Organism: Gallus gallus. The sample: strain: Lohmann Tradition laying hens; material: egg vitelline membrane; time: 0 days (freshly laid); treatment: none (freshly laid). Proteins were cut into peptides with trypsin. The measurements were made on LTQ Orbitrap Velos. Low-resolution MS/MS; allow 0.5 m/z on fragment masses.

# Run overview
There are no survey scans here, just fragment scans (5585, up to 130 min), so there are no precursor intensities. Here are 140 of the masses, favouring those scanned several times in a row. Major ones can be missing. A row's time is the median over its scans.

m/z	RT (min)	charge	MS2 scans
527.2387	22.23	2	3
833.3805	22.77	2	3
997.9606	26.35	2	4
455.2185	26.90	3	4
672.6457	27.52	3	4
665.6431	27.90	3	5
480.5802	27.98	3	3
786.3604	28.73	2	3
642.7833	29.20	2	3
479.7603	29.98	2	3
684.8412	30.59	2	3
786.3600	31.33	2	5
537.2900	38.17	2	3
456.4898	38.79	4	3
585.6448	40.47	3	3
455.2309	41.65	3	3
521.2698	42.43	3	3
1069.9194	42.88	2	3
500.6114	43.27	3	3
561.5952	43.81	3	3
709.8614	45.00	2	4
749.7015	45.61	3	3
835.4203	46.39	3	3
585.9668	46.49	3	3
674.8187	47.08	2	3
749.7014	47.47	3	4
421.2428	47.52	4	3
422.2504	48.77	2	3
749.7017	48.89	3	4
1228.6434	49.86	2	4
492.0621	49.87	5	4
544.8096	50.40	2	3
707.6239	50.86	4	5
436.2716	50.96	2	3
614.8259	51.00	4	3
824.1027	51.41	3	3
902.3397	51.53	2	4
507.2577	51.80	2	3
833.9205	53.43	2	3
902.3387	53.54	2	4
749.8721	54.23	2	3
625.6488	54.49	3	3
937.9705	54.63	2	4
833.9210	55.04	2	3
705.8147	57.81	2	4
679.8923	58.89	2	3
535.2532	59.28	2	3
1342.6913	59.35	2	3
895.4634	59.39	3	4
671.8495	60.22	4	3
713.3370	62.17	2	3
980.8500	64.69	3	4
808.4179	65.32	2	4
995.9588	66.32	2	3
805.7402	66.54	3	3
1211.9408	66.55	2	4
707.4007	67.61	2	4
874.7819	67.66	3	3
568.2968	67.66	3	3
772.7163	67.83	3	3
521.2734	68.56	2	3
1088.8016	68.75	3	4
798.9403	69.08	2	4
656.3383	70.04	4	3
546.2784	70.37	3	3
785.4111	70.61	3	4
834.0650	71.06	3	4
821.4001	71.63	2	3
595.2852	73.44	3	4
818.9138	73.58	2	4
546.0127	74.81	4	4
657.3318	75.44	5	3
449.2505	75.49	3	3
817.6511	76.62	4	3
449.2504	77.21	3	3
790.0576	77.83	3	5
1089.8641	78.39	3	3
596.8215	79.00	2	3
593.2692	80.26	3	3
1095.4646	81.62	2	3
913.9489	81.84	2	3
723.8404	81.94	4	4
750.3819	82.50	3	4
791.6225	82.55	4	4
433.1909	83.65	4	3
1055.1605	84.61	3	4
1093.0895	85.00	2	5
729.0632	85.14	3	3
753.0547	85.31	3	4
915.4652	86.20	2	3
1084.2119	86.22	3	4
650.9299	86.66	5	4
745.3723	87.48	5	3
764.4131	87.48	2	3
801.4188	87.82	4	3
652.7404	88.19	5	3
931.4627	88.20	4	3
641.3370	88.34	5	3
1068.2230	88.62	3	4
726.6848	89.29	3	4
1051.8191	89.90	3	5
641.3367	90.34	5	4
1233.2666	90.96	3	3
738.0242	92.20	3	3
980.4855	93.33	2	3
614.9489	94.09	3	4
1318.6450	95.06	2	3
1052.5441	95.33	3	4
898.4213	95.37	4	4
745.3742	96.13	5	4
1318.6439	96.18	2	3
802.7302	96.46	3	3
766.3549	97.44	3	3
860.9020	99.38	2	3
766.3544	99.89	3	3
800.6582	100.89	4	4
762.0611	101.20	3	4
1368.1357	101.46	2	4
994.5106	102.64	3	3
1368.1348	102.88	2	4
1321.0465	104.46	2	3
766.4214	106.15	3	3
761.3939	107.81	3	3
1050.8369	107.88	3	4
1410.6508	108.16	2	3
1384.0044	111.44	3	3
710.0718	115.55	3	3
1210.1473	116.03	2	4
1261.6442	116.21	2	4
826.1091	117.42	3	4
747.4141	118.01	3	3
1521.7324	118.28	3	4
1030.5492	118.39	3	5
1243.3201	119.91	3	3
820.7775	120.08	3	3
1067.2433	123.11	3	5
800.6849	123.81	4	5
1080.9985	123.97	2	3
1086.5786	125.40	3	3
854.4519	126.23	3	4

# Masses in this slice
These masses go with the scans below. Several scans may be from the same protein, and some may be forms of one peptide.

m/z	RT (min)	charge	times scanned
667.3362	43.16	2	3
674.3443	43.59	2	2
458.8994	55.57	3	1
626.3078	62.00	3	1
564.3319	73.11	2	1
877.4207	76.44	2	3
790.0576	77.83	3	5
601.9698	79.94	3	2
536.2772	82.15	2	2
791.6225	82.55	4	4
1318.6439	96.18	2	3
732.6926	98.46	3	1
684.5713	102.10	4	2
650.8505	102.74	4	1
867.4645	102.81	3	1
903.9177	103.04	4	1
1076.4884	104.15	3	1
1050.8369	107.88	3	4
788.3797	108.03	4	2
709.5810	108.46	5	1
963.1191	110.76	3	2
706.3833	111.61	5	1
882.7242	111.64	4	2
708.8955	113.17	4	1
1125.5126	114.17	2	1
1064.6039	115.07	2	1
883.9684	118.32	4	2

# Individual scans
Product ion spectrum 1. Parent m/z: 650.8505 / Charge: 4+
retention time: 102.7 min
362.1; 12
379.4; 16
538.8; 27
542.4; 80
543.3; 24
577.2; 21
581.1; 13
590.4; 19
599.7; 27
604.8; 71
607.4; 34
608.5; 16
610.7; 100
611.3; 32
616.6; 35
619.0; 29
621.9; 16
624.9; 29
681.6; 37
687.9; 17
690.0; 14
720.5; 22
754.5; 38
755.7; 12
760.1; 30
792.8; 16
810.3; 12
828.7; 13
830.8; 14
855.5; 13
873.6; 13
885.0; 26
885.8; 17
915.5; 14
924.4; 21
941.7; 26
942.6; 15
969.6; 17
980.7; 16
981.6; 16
Peptide matches:
- ADHPFLFLIKHNPTNTIVYFGR	90%
Assigned peaks:
| m/z | ion |
|---|---|
| 379.4 | y3 |
| 542.4 | y4 |
| 543.3 | y4 iso1 |
| 616.6 | b16^3 |
| 681.6 | b6 |
| 754.5 | y6 |
| 755.7 | y6 iso1 |
| 760.1 | y19^3 |
| 830.8 | y14^2 |
| 855.5 | y7 |
| 873.6 | b15^2 |
| 924.4 | b16^2 |
| 941.7 | b8 |
| 942.6 | b8 iso1 |
| 969.6 | y8 |
| 980.7 | b17^2 |

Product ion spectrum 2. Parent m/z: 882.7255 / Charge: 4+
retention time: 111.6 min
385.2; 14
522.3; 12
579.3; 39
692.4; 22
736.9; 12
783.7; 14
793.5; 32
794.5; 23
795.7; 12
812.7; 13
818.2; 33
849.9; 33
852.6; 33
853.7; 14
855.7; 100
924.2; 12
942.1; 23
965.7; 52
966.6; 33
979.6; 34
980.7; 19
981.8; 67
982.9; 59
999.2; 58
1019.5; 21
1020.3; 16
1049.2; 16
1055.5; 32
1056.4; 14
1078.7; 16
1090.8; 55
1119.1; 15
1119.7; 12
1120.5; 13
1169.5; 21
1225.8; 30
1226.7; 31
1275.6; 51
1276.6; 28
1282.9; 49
Peptide matches:
- FIVLLHEIPTQQLNVC(+57.02)HMYLVWTLGHPIR	99%
Assigned peaks:
| m/z | ion |
|---|---|
| 385.2 | y3 |
| 522.3 | y4 |
| 579.3 | y5 |
| 692.4 | y6 |
| 793.5 | y7 |
| 852.6 | b7 |
| 853.7 | b7 iso1 |
| 965.7 | b8 |
| 966.6 | b8 iso1 |
| 979.6 | y8 |
| 980.7 | y8 iso1 |
| 981.8 | y24^3 |
| 1019.5 | y25^3 |
| 1055.5 | y17^2 |
| 1078.7 | y9 |
| 1119.1 | y18^2 |
| 1169.5 | b19^2 |
| 1225.8 | b20^2 |
| 1275.6 | b21^2 |

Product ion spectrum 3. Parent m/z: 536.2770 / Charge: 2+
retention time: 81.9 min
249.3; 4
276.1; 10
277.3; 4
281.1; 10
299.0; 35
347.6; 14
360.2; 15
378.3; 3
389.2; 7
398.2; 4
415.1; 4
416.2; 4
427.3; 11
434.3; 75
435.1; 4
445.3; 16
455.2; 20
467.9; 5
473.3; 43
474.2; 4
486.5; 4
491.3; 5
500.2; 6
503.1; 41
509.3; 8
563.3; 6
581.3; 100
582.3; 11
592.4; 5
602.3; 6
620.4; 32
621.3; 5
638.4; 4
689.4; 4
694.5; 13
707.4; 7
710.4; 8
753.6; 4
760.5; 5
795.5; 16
Peptide matches:
- EFTLFSATR	99%
Assigned peaks:
| m/z | ion |
|---|---|
| 249.3 | a2 |
| 360.2 | b3-18 |
| 378.3 | b3 |
| 434.3 | y4 |
| 435.1 | y4 iso1 |
| 473.3 | b4-18 |
| 474.2 | b4-18 iso1 |
| 491.3 | b4 |
| 563.3 | y5-18 |
| 581.3 | y5 |
| 582.3 | y5 iso1 |
| 620.4 | b5-18 |
| 621.3 | b5-18 iso1 |
| 638.4 | b5 |
| 694.5 | y6 |
| 707.4 | b6-18 |
| 795.5 | y7 |

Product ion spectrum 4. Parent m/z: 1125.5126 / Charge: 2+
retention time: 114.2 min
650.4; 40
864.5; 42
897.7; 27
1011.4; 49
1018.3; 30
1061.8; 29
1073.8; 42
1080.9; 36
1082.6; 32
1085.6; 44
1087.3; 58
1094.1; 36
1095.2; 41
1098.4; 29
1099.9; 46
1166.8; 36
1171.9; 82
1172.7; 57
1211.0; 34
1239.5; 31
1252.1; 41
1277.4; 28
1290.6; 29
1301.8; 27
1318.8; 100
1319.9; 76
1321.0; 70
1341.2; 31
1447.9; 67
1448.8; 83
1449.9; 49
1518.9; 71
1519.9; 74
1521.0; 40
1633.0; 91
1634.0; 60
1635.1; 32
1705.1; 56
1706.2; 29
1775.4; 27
Peptide matches:
- MGSISAANAEFC(+57.02)FDVFNELK	90%
Assigned peaks:
| m/z | ion |
|---|---|
| 650.4 | y5 |
| 864.5 | y7 |
| 1061.8 | b11-18 |
| 1171.9 | y9 |
| 1172.7 | y9 iso1 |
| 1239.5 | b12 |
| 1301.8 | y10-17 |
| 1318.8 | y10 |
| 1319.9 | y10 iso1 |
| 1447.9 | y11 |
| 1518.9 | y12 |
| 1519.9 | y12 iso1 |
| 1633.0 | y13 |
| 1634.0 | y13 iso1 |

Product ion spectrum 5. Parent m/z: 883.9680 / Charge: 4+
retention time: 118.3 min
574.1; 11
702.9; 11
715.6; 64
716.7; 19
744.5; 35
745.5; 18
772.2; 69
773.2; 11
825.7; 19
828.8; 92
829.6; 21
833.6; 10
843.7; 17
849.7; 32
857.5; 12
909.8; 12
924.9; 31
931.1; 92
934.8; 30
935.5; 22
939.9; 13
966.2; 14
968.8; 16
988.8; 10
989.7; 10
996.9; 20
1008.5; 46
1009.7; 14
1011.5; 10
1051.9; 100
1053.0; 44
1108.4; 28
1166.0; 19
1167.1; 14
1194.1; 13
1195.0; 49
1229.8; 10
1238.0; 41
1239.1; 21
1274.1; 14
Peptide matches:
- M(+15.99)KILELPFASGDLSM(+15.99)LVLLPDEVSDLERIEK	90%
Assigned peaks:
| m/z | ion |
|---|---|
| 574.1 | b10^2 |
| 715.6 | y12^2 |
| 744.5 | b6 |
| 745.5 | b6 iso1 |
| 772.2 | y13^2 |
| 825.7 | y22^3 |
| 828.8 | y14^2 |
| 833.6 | b15^2 |
| 934.8 | y16^2 |
| 939.9 | b17^2 |
| 989.7 | y8 |
| 1008.5 | y17^2 |
| 1011.5 | y27^3 |
| 1051.9 | y18^2 |
| 1108.4 | y19^2 |
| 1166.0 | y20^2 |
| 1194.1 | y21^2 |
| 1238.0 | y22^2 |

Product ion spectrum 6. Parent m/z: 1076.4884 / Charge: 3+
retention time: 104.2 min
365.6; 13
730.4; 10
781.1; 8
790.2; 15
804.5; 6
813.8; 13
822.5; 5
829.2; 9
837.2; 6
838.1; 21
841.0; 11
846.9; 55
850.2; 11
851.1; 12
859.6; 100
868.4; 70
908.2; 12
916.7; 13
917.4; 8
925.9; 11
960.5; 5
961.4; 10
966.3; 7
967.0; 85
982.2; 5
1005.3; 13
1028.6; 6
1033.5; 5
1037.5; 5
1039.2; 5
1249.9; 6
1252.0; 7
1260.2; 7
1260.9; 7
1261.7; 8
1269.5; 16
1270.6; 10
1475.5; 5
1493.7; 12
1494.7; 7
Peptide matches:
- NTDGSTDYGILQIN(+0.98)SRWWC(+57.02)NDGRTPGSR	35%
- NTDGSTDYGILQINSRWWC(+57.02)N(+0.98)DGRTPGSR	20%
- something else	45%
Same sequence; the site is what is uncertain.
Assigned peaks (top candidate):
| m/z | ion |
|---|---|
| 365.6 | y7^2 |
| 730.4 | y7 |
| 837.2 | b8-17 |
| 846.9 | y21^3 |
| 868.4 | y14^2 |
| 916.7 | y15-18^2 |
| 925.9 | y15^2 |
| 982.2 | y16^2 |
| 1005.3 | y26^3 |
| 1249.9 | b21^2 |
| 1260.2 | y21-18^2 |
| 1493.7 | b14 |
| 1494.7 | b14 iso1 |

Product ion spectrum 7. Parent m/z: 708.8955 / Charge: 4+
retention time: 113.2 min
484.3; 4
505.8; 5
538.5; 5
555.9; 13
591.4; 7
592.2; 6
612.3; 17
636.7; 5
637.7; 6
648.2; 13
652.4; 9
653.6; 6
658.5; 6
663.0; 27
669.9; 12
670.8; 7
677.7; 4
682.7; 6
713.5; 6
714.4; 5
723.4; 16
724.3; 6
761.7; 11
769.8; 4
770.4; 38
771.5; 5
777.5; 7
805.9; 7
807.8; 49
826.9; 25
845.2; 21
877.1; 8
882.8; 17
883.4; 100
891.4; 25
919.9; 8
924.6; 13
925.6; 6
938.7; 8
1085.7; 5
Peptide matches:
- SVNIHLLFKELLSDITASKANYSLR	99%
Assigned peaks:
| m/z | ion |
|---|---|
| 538.5 | y4 |
| 555.9 | y10^2 |
| 591.4 | b10^2 |
| 612.3 | y11^2 |
| 648.2 | b11^2 |
| 652.4 | y5 |
| 669.9 | y12^2 |
| 713.5 | y13^2 |
| 723.4 | y6 |
| 724.3 | y6 iso1 |
| 761.7 | y20^3 or y14-17^2 |
| 777.5 | b7 |
| 826.9 | y15^2 |
| 845.2 | y22^3 |
| 891.4 | y16^2 |
| 924.6 | b8 |
| 925.6 | b8 iso1 |
| 938.7 | y8 |

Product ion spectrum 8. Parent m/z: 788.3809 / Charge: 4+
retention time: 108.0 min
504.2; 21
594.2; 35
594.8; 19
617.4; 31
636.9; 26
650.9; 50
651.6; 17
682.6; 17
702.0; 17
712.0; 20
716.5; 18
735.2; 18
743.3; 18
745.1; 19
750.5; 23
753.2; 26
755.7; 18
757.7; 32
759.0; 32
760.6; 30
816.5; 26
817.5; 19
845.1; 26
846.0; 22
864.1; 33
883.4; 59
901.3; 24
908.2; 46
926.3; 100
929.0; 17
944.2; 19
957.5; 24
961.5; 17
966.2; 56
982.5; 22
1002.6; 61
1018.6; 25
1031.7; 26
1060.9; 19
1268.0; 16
Peptide matches:
- ISQAVHGAFM(+15.99)ELSEDGIEMAGSTGVIEDIK	90%
Assigned peaks:
| m/z | ion |
|---|---|
| 504.2 | y4 |
| 594.2 | b11^2 |
| 617.4 | y5 |
| 650.9 | b12^2 |
| 716.5 | y6 |
| 759.0 | b14^2 |
| 760.6 | y15^2 |
| 816.5 | b15^2 |
| 845.1 | b16^2 |
| 901.3 | b17^2 |
| 926.3 | y18^2 |
| 961.5 | y9 |
| 966.2 | b18^2 |
| 982.5 | y19^2 |
| 1018.6 | y10 |
| 1031.7 | b19^2 |
| 1268.0 | b25^2 |

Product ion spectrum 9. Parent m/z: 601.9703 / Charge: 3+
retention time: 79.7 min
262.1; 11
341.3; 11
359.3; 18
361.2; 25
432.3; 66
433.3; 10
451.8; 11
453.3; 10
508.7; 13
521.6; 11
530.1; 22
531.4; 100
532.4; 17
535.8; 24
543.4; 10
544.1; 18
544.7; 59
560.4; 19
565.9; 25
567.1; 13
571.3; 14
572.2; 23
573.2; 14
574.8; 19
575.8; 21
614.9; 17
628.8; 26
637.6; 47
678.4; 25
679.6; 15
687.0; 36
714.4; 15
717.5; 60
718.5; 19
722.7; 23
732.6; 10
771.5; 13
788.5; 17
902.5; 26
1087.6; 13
Peptide matches:
- KIVSDGNGMNAWVAWR	99%
Assigned peaks:
| m/z | ion |
|---|---|
| 341.3 | b3 |
| 359.3 | y5^2 |
| 361.2 | y2 |
| 432.3 | y3 |
| 433.3 | y3 iso1 |
| 451.8 | b9^2 or y7^2 |
| 531.4 | y4 |
| 532.4 | y4 iso1 |
| 543.4 | b5 |
| 544.7 | b11^2 |
| 637.6 | b12^2 |
| 687.0 | b13^2 |
| 714.4 | b7 |
| 717.5 | y5 |
| 718.5 | y5 iso1 |
| 722.7 | b14^2 |
| 732.6 | y13^2 |
| 771.5 | b8 |
| 788.5 | y6 |
| 902.5 | y7 or b9 |
| 1087.6 | b11 |

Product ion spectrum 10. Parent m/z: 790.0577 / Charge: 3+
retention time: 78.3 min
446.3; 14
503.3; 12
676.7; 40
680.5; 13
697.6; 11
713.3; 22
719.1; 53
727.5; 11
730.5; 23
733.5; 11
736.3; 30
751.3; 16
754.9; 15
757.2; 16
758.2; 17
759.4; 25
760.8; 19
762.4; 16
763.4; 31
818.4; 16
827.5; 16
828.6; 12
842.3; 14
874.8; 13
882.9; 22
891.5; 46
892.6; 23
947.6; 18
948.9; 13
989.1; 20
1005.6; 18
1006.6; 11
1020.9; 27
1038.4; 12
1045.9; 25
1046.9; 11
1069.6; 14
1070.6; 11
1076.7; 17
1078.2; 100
Peptide matches:
- TINFEKLTEWTNPNTM(+15.99)EKR	90%
Assigned peaks:
| m/z | ion |
|---|---|
| 680.5 | y5 |
| 719.1 | y17^3 |
| 733.5 | b6 |
| 818.4 | y13^2 |
| 882.9 | y14^2 |
| 891.5 | y7 |
| 892.6 | y7 iso1 |
| 947.6 | b8 |
| 1005.6 | y8 |
| 1006.6 | y8 iso1 |
| 1020.9 | y16^2 |
| 1076.7 | b9 |

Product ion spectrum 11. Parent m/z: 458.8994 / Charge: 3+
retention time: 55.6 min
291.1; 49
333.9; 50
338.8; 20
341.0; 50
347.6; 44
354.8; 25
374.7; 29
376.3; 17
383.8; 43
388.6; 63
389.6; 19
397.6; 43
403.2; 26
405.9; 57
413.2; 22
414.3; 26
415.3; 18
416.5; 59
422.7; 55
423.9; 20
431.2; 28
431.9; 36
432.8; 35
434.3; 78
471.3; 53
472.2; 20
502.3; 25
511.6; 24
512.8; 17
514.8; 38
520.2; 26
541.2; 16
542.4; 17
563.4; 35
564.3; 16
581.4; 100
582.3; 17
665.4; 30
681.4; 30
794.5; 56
Relative to scan 3, the neutral mass is about 303.14 Da heavier. The peaks in common include scan 3's y4 and y5. Moved by the same mass: scan 3's b3 to 681.4 (b5 here), b4 to 794.5 (b6 here).
Peptide matches:
- M(+15.99)REFTLFSATR	99%
Assigned peaks:
| m/z | ion |
|---|---|
| 338.8 | y6-18^2 |
| 347.6 | y6^2 |
| 434.3 | y4 |
| 471.3 | b7^2 |
| 514.8 | b8^2 |
| 581.4 | y5 |
| 582.3 | y5 iso1 |
| 681.4 | b5 |
| 794.5 | b6 |

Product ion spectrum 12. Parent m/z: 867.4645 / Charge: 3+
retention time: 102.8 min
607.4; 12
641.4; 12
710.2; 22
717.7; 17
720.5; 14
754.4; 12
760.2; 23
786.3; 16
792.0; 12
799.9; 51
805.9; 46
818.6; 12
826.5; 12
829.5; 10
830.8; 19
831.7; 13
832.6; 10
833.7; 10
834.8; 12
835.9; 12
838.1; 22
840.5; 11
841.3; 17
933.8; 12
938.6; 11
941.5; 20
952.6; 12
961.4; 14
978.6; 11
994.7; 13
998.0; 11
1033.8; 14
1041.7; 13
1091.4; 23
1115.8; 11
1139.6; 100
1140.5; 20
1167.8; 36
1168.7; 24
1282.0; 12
Same neutral mass as scan 1, at another charge and at about the same time. The peaks in common include that scan's b8, y6 and y14^2.
Peptide matches:
- ADHPFLFLIKHNPTNTIVYFGR	90%
Assigned peaks:
| m/z | ion |
|---|---|
| 641.4 | y5 or y11^2 |
| 710.2 | y12^2 |
| 717.7 | b12^2 |
| 754.4 | y6 |
| 805.9 | y20^3 |
| 830.8 | y14^2 |
| 941.5 | b8 |
| 1139.6 | y19^2 |
| 1167.8 | y10 |
| 1168.7 | y10 iso1 |

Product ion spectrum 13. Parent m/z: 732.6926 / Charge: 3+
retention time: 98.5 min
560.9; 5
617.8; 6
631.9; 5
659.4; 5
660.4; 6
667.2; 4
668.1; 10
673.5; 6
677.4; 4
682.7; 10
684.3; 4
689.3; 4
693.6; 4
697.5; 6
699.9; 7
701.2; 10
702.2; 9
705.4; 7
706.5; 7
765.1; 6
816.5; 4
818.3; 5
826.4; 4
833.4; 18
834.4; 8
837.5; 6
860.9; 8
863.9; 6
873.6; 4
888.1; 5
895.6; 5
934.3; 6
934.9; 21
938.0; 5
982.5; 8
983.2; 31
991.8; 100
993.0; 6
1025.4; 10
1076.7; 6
Relative to scan 10, the neutral mass is about 172.10 Da lighter. Shared peaks include that scan's b9. Moved by the same mass, divided by the ion's charge: scan 10's y8 to 833.4 (y7 here), y16^2 to 934.9 (y15^2 here).
Peptide matches:
- TINFEKLTEWTNPNTMEK	90%
Assigned peaks:
| m/z | ion |
|---|---|
| 560.9 | y9^2 |
| 631.9 | b10^2 |
| 682.7 | b11^2 |
| 816.5 | y7-17 |
| 833.4 | y7 |
| 834.4 | y7 iso1 |
| 860.9 | y14^2 |
| 895.6 | b15^2 |
| 934.9 | y15^2 |
| 991.8 | y16^2 |
| 1025.4 | b17^2 |
| 1076.7 | b9 |

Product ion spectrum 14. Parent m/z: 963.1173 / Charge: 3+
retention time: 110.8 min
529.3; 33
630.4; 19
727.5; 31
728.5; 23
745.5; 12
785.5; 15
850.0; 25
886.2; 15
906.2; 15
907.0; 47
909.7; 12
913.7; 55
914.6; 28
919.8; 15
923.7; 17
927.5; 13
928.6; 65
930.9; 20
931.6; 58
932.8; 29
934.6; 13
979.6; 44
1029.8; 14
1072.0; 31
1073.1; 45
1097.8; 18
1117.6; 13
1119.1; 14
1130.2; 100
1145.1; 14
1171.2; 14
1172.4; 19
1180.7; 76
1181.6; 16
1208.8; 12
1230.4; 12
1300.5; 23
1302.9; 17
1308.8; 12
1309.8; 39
Peptide matches:
- NIC(+57.02)LAKLDPDSLDIEQMWDTPC(+57.02)PR	90%
Assigned peaks:
| m/z | ion |
|---|---|
| 529.3 | y4 |
| 630.4 | y5 |
| 745.5 | y6 |
| 913.7 | b16^2 |
| 928.6 | b8 |
| 931.6 | y7 |
| 1072.0 | b18^2 |
| 1171.2 | b20-18^2 |
| 1308.8 | b22^2 |

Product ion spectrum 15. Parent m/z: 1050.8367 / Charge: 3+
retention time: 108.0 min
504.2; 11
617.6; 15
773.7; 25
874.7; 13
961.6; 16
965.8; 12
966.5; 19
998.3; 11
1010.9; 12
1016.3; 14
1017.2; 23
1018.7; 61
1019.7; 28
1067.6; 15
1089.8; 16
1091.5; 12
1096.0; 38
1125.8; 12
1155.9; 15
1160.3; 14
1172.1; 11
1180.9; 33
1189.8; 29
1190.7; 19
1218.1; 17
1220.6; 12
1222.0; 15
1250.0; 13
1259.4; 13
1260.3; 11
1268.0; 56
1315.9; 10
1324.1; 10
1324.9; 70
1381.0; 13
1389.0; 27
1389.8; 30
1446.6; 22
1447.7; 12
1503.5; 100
Same neutral mass as scan 8, in a different charge state and at about the same time. The peaks in common include that scan's b25^2, y5, y9 and y10.
Peptide matches:
- ISQAVHGAFM(+15.99)ELSEDGIEMAGSTGVIEDIK	85%
- something else	15%
Assigned peaks:
| m/z | ion |
|---|---|
| 617.6 | y5 |
| 773.7 | y7 |
| 874.7 | y8 |
| 961.6 | y9 |
| 1018.7 | y10 |
| 1019.7 | y10 iso1 |
| 1089.8 | y11 |
| 1096.0 | b21^2 |
| 1180.9 | b23-18^2 |
| 1189.8 | b23^2 |
| 1220.6 | y12 or y23-18^2 |
| 1268.0 | b25^2 |
| 1389.0 | b27^2 |
| 1446.6 | b28^2 |

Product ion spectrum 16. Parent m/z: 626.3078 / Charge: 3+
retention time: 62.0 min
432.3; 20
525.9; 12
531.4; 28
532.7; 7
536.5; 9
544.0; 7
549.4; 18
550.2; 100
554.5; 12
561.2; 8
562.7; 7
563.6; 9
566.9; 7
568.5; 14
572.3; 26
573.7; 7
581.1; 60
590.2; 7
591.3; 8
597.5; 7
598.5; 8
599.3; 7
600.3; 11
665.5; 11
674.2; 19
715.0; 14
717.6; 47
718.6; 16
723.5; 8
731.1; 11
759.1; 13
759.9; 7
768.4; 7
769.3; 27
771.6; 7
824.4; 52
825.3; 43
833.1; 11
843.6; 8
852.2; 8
Peptide matches:
- (+57.02)-KIVSDGNGM(+15.99)NAWVAWR	15%
- KIVSD(+57.02)GNGM(+15.99)NAWVAWR	10%
- K(+57.02)IVSDGNGM(+15.99)NAWVAWR	10%
- something else	65%
Same sequence; the site is what is uncertain.
Assigned peaks (top candidate):
| m/z | ion |
|---|---|
| 432.3 | y3 |
| 531.4 | y4 |
| 536.5 | b10-18^2 |
| 581.1 | b11^2 |
| 600.3 | b5 |
| 674.2 | b12^2 |
| 717.6 | y5 |
| 718.6 | y5 iso1 |
| 723.5 | b13^2 |
| 759.1 | b14^2 |
| 852.2 | b15^2 |

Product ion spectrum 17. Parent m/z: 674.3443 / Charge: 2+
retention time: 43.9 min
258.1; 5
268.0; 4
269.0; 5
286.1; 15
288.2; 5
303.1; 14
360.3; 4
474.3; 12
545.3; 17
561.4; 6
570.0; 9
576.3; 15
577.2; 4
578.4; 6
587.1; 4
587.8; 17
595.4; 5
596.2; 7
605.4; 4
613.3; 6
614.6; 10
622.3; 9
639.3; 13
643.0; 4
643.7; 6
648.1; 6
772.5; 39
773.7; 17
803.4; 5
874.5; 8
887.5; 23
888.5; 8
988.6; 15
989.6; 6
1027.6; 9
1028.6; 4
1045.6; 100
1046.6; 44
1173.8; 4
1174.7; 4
Peptide matches:
- C(+71.04)KGTDVQAWIR	70%
- something else	30%
Assigned peaks:
| m/z | ion |
|---|---|
| 286.1 | b2-17 |
| 288.2 | y2 |
| 303.1 | b2 |
| 360.3 | b3 |
| 474.3 | y3 |
| 545.3 | y4 |
| 576.3 | b5 |
| 577.2 | b5 iso1 |
| 587.8 | y10^2 or b10^2 |
| 772.5 | y6 |
| 773.7 | y6 iso1 |
| 803.4 | b7 |
| 874.5 | b8 |
| 887.5 | y7 |
| 888.5 | y7 iso1 |
| 988.6 | y8 |
| 989.6 | y8 iso1 |
| 1027.6 | y9-18 |
| 1045.6 | y9 |
| 1046.6 | y9 iso1 |

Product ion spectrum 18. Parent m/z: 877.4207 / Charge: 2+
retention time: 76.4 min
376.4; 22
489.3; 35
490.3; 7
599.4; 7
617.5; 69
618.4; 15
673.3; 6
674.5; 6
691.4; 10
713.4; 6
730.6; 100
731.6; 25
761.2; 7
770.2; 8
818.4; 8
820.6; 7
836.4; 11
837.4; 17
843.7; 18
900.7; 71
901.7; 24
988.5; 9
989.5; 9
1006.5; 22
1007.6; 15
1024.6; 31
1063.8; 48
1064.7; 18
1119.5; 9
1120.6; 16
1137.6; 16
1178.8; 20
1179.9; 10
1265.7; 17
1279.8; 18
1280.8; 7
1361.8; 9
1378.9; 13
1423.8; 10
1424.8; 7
Peptide matches:
- NTDGSTDYGILQINSR	99%
Assigned peaks:
| m/z | ion |
|---|---|
| 376.4 | y3 |
| 489.3 | y4 |
| 490.3 | y4 iso1 |
| 599.4 | y5-18 |
| 617.5 | y5 |
| 618.4 | y5 iso1 |
| 673.3 | b7-18 |
| 691.4 | b7 |
| 713.4 | y6-17 |
| 730.6 | y6 |
| 731.6 | y6 iso1 |
| 761.2 | y14-18^2 |
| 770.2 | y14^2 |
| 820.6 | y15^2 |
| 836.4 | b8-18 |
| 837.4 | b8-17 |
| 843.7 | y7 |
| 900.7 | y8 |
| 901.7 | y8 iso1 |
| 1006.5 | b10-18 |
| 1024.6 | b10 |
| 1063.8 | y9 |
| 1064.7 | y9 iso1 |
| 1119.5 | b11-18 |
| 1120.6 | b11-17 |
| 1137.6 | b11 |
| 1178.8 | y10 |
| 1179.9 | y10 iso1 |
| 1265.7 | b12 |
| 1279.8 | y11 |
| 1280.8 | y11 iso1 |
| 1361.8 | b13-17 |
| 1378.9 | b13 |
| 1423.8 | y13 |
| 1424.8 | y13 iso1 |

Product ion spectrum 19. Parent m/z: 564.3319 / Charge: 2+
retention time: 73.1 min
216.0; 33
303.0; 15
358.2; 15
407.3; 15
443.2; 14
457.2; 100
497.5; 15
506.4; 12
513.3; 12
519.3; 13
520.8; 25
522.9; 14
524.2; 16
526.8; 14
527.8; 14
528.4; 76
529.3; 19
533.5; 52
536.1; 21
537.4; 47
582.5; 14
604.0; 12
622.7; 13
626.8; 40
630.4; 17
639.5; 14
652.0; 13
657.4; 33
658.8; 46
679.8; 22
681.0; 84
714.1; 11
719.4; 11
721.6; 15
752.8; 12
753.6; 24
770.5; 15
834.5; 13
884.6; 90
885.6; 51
Peptide matches:
- (+57.02)-SVNIHLLFK	65%
- something else	35%
Assigned peaks:
| m/z | ion |
|---|---|
| 358.2 | b3 |
| 407.3 | y3 |
| 657.4 | y5 |
| 721.6 | b6 |
| 770.5 | y6 |
| 834.5 | b7 |
| 884.6 | y7 |
| 885.6 | y7 iso1 |

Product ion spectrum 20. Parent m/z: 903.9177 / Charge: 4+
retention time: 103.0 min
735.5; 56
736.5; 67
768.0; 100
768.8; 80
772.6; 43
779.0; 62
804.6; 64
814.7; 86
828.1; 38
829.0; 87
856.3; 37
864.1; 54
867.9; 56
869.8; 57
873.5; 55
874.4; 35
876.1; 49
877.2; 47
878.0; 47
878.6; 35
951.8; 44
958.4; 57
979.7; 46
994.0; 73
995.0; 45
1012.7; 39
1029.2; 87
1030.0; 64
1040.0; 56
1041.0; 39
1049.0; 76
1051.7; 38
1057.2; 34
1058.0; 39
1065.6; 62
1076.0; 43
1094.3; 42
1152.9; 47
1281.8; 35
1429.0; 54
Peptide matches:
- HGLDNYRGYSLGNWVC(+57.02)AAKFESNFNTQATNR plus a sodium ion in place of a proton (+21.982 Da), site not determined	90%
Assigned peaks:
| m/z | ion |
|---|---|
| 735.5 | b13^2 |
| 804.6 | y7 |
| 951.8 | y8 |
| 979.7 | y17^2 |
| 1029.2 | b18^2 |
| 1057.2 | y27^3 |
| 1065.6 | y9 |
| 1152.9 | y10 |
| 1281.8 | y11 |
| 1429.0 | y12 |

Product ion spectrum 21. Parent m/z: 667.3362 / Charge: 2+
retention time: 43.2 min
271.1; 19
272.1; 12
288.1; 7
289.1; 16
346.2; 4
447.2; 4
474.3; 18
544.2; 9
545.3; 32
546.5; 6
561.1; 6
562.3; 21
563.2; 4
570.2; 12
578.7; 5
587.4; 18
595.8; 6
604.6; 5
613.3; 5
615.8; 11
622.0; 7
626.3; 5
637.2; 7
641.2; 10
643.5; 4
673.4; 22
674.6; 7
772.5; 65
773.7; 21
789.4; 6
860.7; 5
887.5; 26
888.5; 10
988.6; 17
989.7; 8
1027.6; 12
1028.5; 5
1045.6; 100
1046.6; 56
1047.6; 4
Peptide matches:
- C(+57.02)KGTDVQAWIR	99%
Assigned peaks:
| m/z | ion |
|---|---|
| 271.1 | b2-18 |
| 288.1 | y2 |
| 289.1 | b2 |
| 346.2 | b3 |
| 447.2 | b4 |
| 474.3 | y3 |
| 544.2 | b5-18 |
| 545.3 | y4 |
| 546.5 | y4 iso1 |
| 562.3 | b5 |
| 563.2 | b5 iso1 |
| 587.4 | y10^2 |
| 673.4 | y5 |
| 674.6 | y5 iso1 |
| 772.5 | y6 |
| 773.7 | y6 iso1 |
| 789.4 | b7 |
| 887.5 | y7 |
| 888.5 | y7 iso1 |
| 988.6 | y8 |
| 989.7 | y8 iso1 |
| 1027.6 | y9-18 |
| 1045.6 | y9 |

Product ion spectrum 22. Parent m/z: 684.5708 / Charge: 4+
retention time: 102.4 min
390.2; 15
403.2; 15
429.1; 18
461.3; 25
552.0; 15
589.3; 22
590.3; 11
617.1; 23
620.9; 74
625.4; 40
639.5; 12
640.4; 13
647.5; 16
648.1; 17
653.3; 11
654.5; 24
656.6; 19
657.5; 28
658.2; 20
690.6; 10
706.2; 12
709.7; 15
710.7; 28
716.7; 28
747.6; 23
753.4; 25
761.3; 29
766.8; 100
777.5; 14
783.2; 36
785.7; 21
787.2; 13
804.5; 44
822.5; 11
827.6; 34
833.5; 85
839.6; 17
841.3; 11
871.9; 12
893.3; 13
Peptide matches:
- GYSLGNWVC(+57.02)AAKFESNFNTQATNR	90%
Assigned peaks:
| m/z | ion |
|---|---|
| 390.2 | y3 |
| 403.2 | b4-18 or y7^2 |
| 461.3 | y4 |
| 589.3 | y5 |
| 590.3 | y5 iso1 |
| 654.5 | b12^2 |
| 690.6 | y6 |
| 804.5 | y7 |
| 893.3 | b16^2 |

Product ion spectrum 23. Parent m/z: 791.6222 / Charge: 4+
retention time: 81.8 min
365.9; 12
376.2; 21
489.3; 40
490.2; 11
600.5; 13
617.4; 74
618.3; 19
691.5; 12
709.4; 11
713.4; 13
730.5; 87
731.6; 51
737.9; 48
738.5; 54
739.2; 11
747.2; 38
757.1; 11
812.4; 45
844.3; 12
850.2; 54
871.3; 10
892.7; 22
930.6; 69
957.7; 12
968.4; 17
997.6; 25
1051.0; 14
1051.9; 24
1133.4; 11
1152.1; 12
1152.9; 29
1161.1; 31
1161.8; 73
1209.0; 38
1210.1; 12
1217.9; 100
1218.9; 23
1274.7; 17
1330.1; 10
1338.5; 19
Relative to scan 18, this peptide measures about 1409.63 Da heavier. The peaks in common include that scan's y3, y4, y5 and y6.
Peptide matches:
- FESNFNTQATNRNTDGSTDYGILQINSR	90%
Assigned peaks:
| m/z | ion |
|---|---|
| 365.9 | y6^2 |
| 376.2 | y3 |
| 489.3 | y4 |
| 490.2 | y4 iso1 |
| 617.4 | y5 |
| 618.3 | y5 iso1 |
| 709.4 | y19^3 |
| 713.4 | y6-17 |
| 730.5 | y6 |
| 731.6 | y6 iso1 |
| 739.2 | b6 |
| 871.3 | b15^2 |
| 968.4 | b8 |
| 1051.0 | b19^2 |
| 1152.1 | b21-18^2 |
| 1161.1 | b21^2 |
| 1217.9 | b22^2 |
| 1338.5 | b24^2 |

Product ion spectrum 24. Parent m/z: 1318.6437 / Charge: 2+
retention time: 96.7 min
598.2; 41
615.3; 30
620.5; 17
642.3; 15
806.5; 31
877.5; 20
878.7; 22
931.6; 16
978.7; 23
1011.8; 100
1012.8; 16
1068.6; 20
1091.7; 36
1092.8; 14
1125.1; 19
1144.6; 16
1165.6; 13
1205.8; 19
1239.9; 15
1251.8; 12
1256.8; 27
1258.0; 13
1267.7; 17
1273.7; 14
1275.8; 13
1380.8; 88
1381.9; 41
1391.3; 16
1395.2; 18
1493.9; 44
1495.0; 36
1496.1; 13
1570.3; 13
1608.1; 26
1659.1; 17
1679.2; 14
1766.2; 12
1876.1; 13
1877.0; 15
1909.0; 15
Peptide matches:
- NLC(+57.02)NIPC(+57.02)SALLSSDITASVNC(+57.02)AKK	90%
Assigned peaks:
| m/z | ion |
|---|---|
| 598.2 | b5-17 |
| 615.3 | b5 |
| 620.5 | y5 |
| 806.5 | y7 |
| 877.5 | y8 |
| 931.6 | a8 |
| 978.7 | y9 |
| 1011.8 | y19^2 |
| 1091.7 | y10 |
| 1092.8 | y10 iso1 |
| 1125.1 | y21^2 |
| 1239.9 | b11-17 |
| 1256.8 | b11 |
| 1275.8 | y12-18 |
| 1380.8 | y13 |
| 1381.9 | y13 iso1 |
| 1493.9 | y14 |
| 1495.0 | y14 iso1 |
| 1659.1 | b15 |

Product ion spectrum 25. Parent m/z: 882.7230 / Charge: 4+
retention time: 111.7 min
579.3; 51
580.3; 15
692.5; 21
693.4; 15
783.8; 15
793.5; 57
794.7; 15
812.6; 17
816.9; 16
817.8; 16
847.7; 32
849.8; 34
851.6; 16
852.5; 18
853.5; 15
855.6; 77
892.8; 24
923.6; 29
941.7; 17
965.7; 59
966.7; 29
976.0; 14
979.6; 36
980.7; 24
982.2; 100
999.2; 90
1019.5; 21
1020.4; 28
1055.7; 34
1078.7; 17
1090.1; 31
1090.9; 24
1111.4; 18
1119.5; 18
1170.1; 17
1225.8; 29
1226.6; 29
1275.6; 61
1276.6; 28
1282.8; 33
Same precursor as scan 2 and at about the same time. Shared peaks include scan 2's b20^2, b21^2, y5, y6, y7, y8, y18^2 and y25^3.
Peptide matches:
- FIVLLHEIPTQQLNVC(+57.02)HMYLVWTLGHPIR	90%
Assigned peaks:
| m/z | ion |
|---|---|
| 579.3 | y5 |
| 580.3 | y5 iso1 |
| 692.5 | y6 |
| 793.5 | y7 |
| 817.8 | b20^3 |
| 852.5 | b7 |
| 941.7 | y15^2 |
| 965.7 | b8 |
| 966.7 | b8 iso1 |
| 979.6 | y8 |
| 980.7 | y8 iso1 |
| 1019.5 | y25^3 |
| 1078.7 | y9 or b18-18^2 |
| 1090.1 | y27^3 |
| 1119.5 | y18^2 |
| 1225.8 | b20^2 |
| 1275.6 | b21^2 |

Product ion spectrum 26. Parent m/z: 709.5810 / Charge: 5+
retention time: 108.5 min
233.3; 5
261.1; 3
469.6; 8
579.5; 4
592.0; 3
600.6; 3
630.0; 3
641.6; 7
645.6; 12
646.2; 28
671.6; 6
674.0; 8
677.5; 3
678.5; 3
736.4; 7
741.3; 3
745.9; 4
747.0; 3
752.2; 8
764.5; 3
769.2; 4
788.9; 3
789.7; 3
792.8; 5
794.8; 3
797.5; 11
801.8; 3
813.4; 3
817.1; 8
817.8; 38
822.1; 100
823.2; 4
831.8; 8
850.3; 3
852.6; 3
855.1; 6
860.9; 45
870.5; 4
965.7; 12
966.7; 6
Against scan 2, this peptide measures about 16.00 Da heavier. Shared peaks include that scan's b7, b8 and y5.
Peptide matches:
- FIVLLHEIPTQQLNVC(+57.02)HM(+15.99)YLVWTLGHPIR	90%
Assigned peaks:
| m/z | ion |
|---|---|
| 233.3 | a2 |
| 579.5 | y5 |
| 646.2 | b11^2 |
| 817.1 | b20-18^3 |
| 852.6 | b7 |
| 860.9 | y21^3 |
| 965.7 | b8 |
| 966.7 | b8 iso1 |

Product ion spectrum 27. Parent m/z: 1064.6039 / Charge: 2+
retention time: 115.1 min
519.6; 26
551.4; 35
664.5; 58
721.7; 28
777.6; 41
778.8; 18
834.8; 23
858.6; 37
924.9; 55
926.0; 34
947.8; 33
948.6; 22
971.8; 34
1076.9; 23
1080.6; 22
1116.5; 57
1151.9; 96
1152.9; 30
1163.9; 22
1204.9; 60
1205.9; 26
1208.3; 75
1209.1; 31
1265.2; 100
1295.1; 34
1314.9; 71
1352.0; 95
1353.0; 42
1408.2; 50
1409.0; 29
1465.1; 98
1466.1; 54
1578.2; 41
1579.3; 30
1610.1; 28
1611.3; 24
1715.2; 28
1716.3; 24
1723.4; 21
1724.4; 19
Peptide matches:
- SVNIHLLFKELLSDITASK	99%
Assigned peaks:
| m/z | ion |
|---|---|
| 519.6 | y5 |
| 551.4 | b5 |
| 664.5 | b6 |
| 721.7 | y7 |
| 777.6 | b7 |
| 778.8 | b7 iso1 |
| 834.8 | y8 |
| 924.9 | b8 |
| 926.0 | b8 iso1 |
| 947.8 | y9 |
| 948.6 | y9 iso1 |
| 971.8 | y17^2 |
| 1076.9 | y10 |
| 1163.9 | b10-18 |
| 1204.9 | y11 |
| 1205.9 | y11 iso1 |
| 1295.1 | b11 |
| 1352.0 | y12 |
| 1353.0 | y12 iso1 |
| 1408.2 | b12 |
| 1409.0 | b12 iso1 |
| 1465.1 | y13 |
| 1466.1 | y13 iso1 |
| 1578.2 | y14 |
| 1579.3 | y14 iso1 |
| 1610.1 | b14 |
| 1715.2 | y15 |
| 1716.3 | y15 iso1 |
| 1723.4 | b15 |
| 1724.4 | b15 iso1 |

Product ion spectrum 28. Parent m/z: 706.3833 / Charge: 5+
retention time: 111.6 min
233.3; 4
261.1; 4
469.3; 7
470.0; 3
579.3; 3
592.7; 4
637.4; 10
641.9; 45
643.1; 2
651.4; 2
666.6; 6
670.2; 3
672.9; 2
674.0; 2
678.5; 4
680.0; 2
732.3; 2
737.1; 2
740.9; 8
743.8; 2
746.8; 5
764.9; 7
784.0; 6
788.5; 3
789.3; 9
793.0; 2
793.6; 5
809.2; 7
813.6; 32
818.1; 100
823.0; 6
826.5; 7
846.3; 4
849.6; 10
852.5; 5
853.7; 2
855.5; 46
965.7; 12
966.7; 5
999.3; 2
The same neutral mass as scan 2, in a different charge state and at about the same time. Shared peaks include scan 2's b7, b8, y5 and y7.
Peptide matches:
- FIVLLHEIPTQQLNVC(+57.02)HMYLVWTLGHPIR	90%
Assigned peaks:
| m/z | ion |
|---|---|
| 233.3 | a2 |
| 261.1 | b2 |
| 579.3 | y5 |
| 637.4 | b11-18^2 |
| 740.9 | y18-17^3 or y18-18^3 |
| 789.3 | y19^3 |
| 793.6 | y7 |
| 849.6 | y21-17^3 or y21-18^3 |
| 852.5 | b7 |
| 855.5 | y21^3 |
| 965.7 | b8 |
| 966.7 | b8 iso1 |

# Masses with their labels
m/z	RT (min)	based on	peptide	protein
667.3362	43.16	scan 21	C(+57.02)KGTDVQAWIR	LYZ
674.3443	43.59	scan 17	C(+71.04)KGTDVQAWIR (uncertain)	LYZ, if the peptide is right
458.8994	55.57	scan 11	M(+15.99)REFTLFSATR	OLFML3
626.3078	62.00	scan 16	(+57.02)-KIVSDGNGM(+15.99)NAWVAWR (only a guess)	LYZ, if the peptide is right
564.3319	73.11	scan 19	(+57.02)-SVNIHLLFK (uncertain)	OVALX, if the peptide is right
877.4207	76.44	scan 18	NTDGSTDYGILQINSR	LYZ
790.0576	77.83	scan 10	TINFEKLTEWTNPNTM(+15.99)EKR	OVALX
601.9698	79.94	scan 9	KIVSDGNGMNAWVAWR	LYZ
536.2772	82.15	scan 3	EFTLFSATR	OLFML3
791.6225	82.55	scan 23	FESNFNTQATNRNTDGSTDYGILQINSR	LYZ
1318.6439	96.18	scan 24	NLC(+57.02)NIPC(+57.02)SALLSSDITASVNC(+57.02)AKK	LYZ
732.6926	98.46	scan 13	TINFEKLTEWTNPNTMEK	OVALX
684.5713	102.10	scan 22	GYSLGNWVC(+57.02)AAKFESNFNTQATNR	LYZ
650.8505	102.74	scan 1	ADHPFLFLIKHNPTNTIVYFGR	OVALX
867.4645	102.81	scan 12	ADHPFLFLIKHNPTNTIVYFGR	OVALX
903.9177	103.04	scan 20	HGLDNYRGYSLGNWVC(+57.02)AAKFESNFNTQATNR + a sodium ion in place of a proton (+21.982 Da) (site open)	LYZ
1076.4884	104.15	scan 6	NTDGSTDYGILQIN(+0.98)SRWWC(+57.02)NDGRTPGSR (only a guess)	LYZ, if the peptide is right
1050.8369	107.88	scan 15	ISQAVHGAFM(+15.99)ELSEDGIEMAGSTGVIEDIK	OVALX
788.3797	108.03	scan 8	ISQAVHGAFM(+15.99)ELSEDGIEMAGSTGVIEDIK	OVALX
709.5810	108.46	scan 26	FIVLLHEIPTQQLNVC(+57.02)HM(+15.99)YLVWTLGHPIR	Ovocalyxin-32 (Q90YI1)
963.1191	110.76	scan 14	NIC(+57.02)LAKLDPDSLDIEQMWDTPC(+57.02)PR	OLFML3
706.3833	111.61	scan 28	FIVLLHEIPTQQLNVC(+57.02)HMYLVWTLGHPIR	Ovocalyxin-32 (Q90YI1)
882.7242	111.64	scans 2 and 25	FIVLLHEIPTQQLNVC(+57.02)HMYLVWTLGHPIR	Ovocalyxin-32 (Q90YI1)
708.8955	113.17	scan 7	SVNIHLLFKELLSDITASKANYSLR	OVALX
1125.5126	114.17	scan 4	MGSISAANAEFC(+57.02)FDVFNELK	OVALX
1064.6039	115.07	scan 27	SVNIHLLFKELLSDITASK	OVALX
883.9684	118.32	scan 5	M(+15.99)KILELPFASGDLSM(+15.99)LVLLPDEVSDLERIEK	OVALX

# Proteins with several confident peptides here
- Scans 1, 4, 5, 7, 8, 10, 12, 13, 15 and 27: 8 peptides of Ovalbumin-related protein X (SERPINB14C) (OVALX, A0A8V0YAS0). These scans cover residues 55-74, 136-160, 287-336, 383-412 and 422-443 of its 447 residues. Scan 19 may belong here too.
- Scans 3, 11 and 14: 3 peptides of Olfactomedin-like protein 3 (OLFML3, Q25C36). These scans cover residues 184-194 and 282-305 of its 392 residues.
- Scans 9, 18, 20, 21, 22, 23 and 24: 7 peptides of Lysozyme C (LYZ, P00698). These scans cover residues 33-79, 92-130 and 133-143 of its 147 residues. Scans 6, 16 and 17 may belong here too.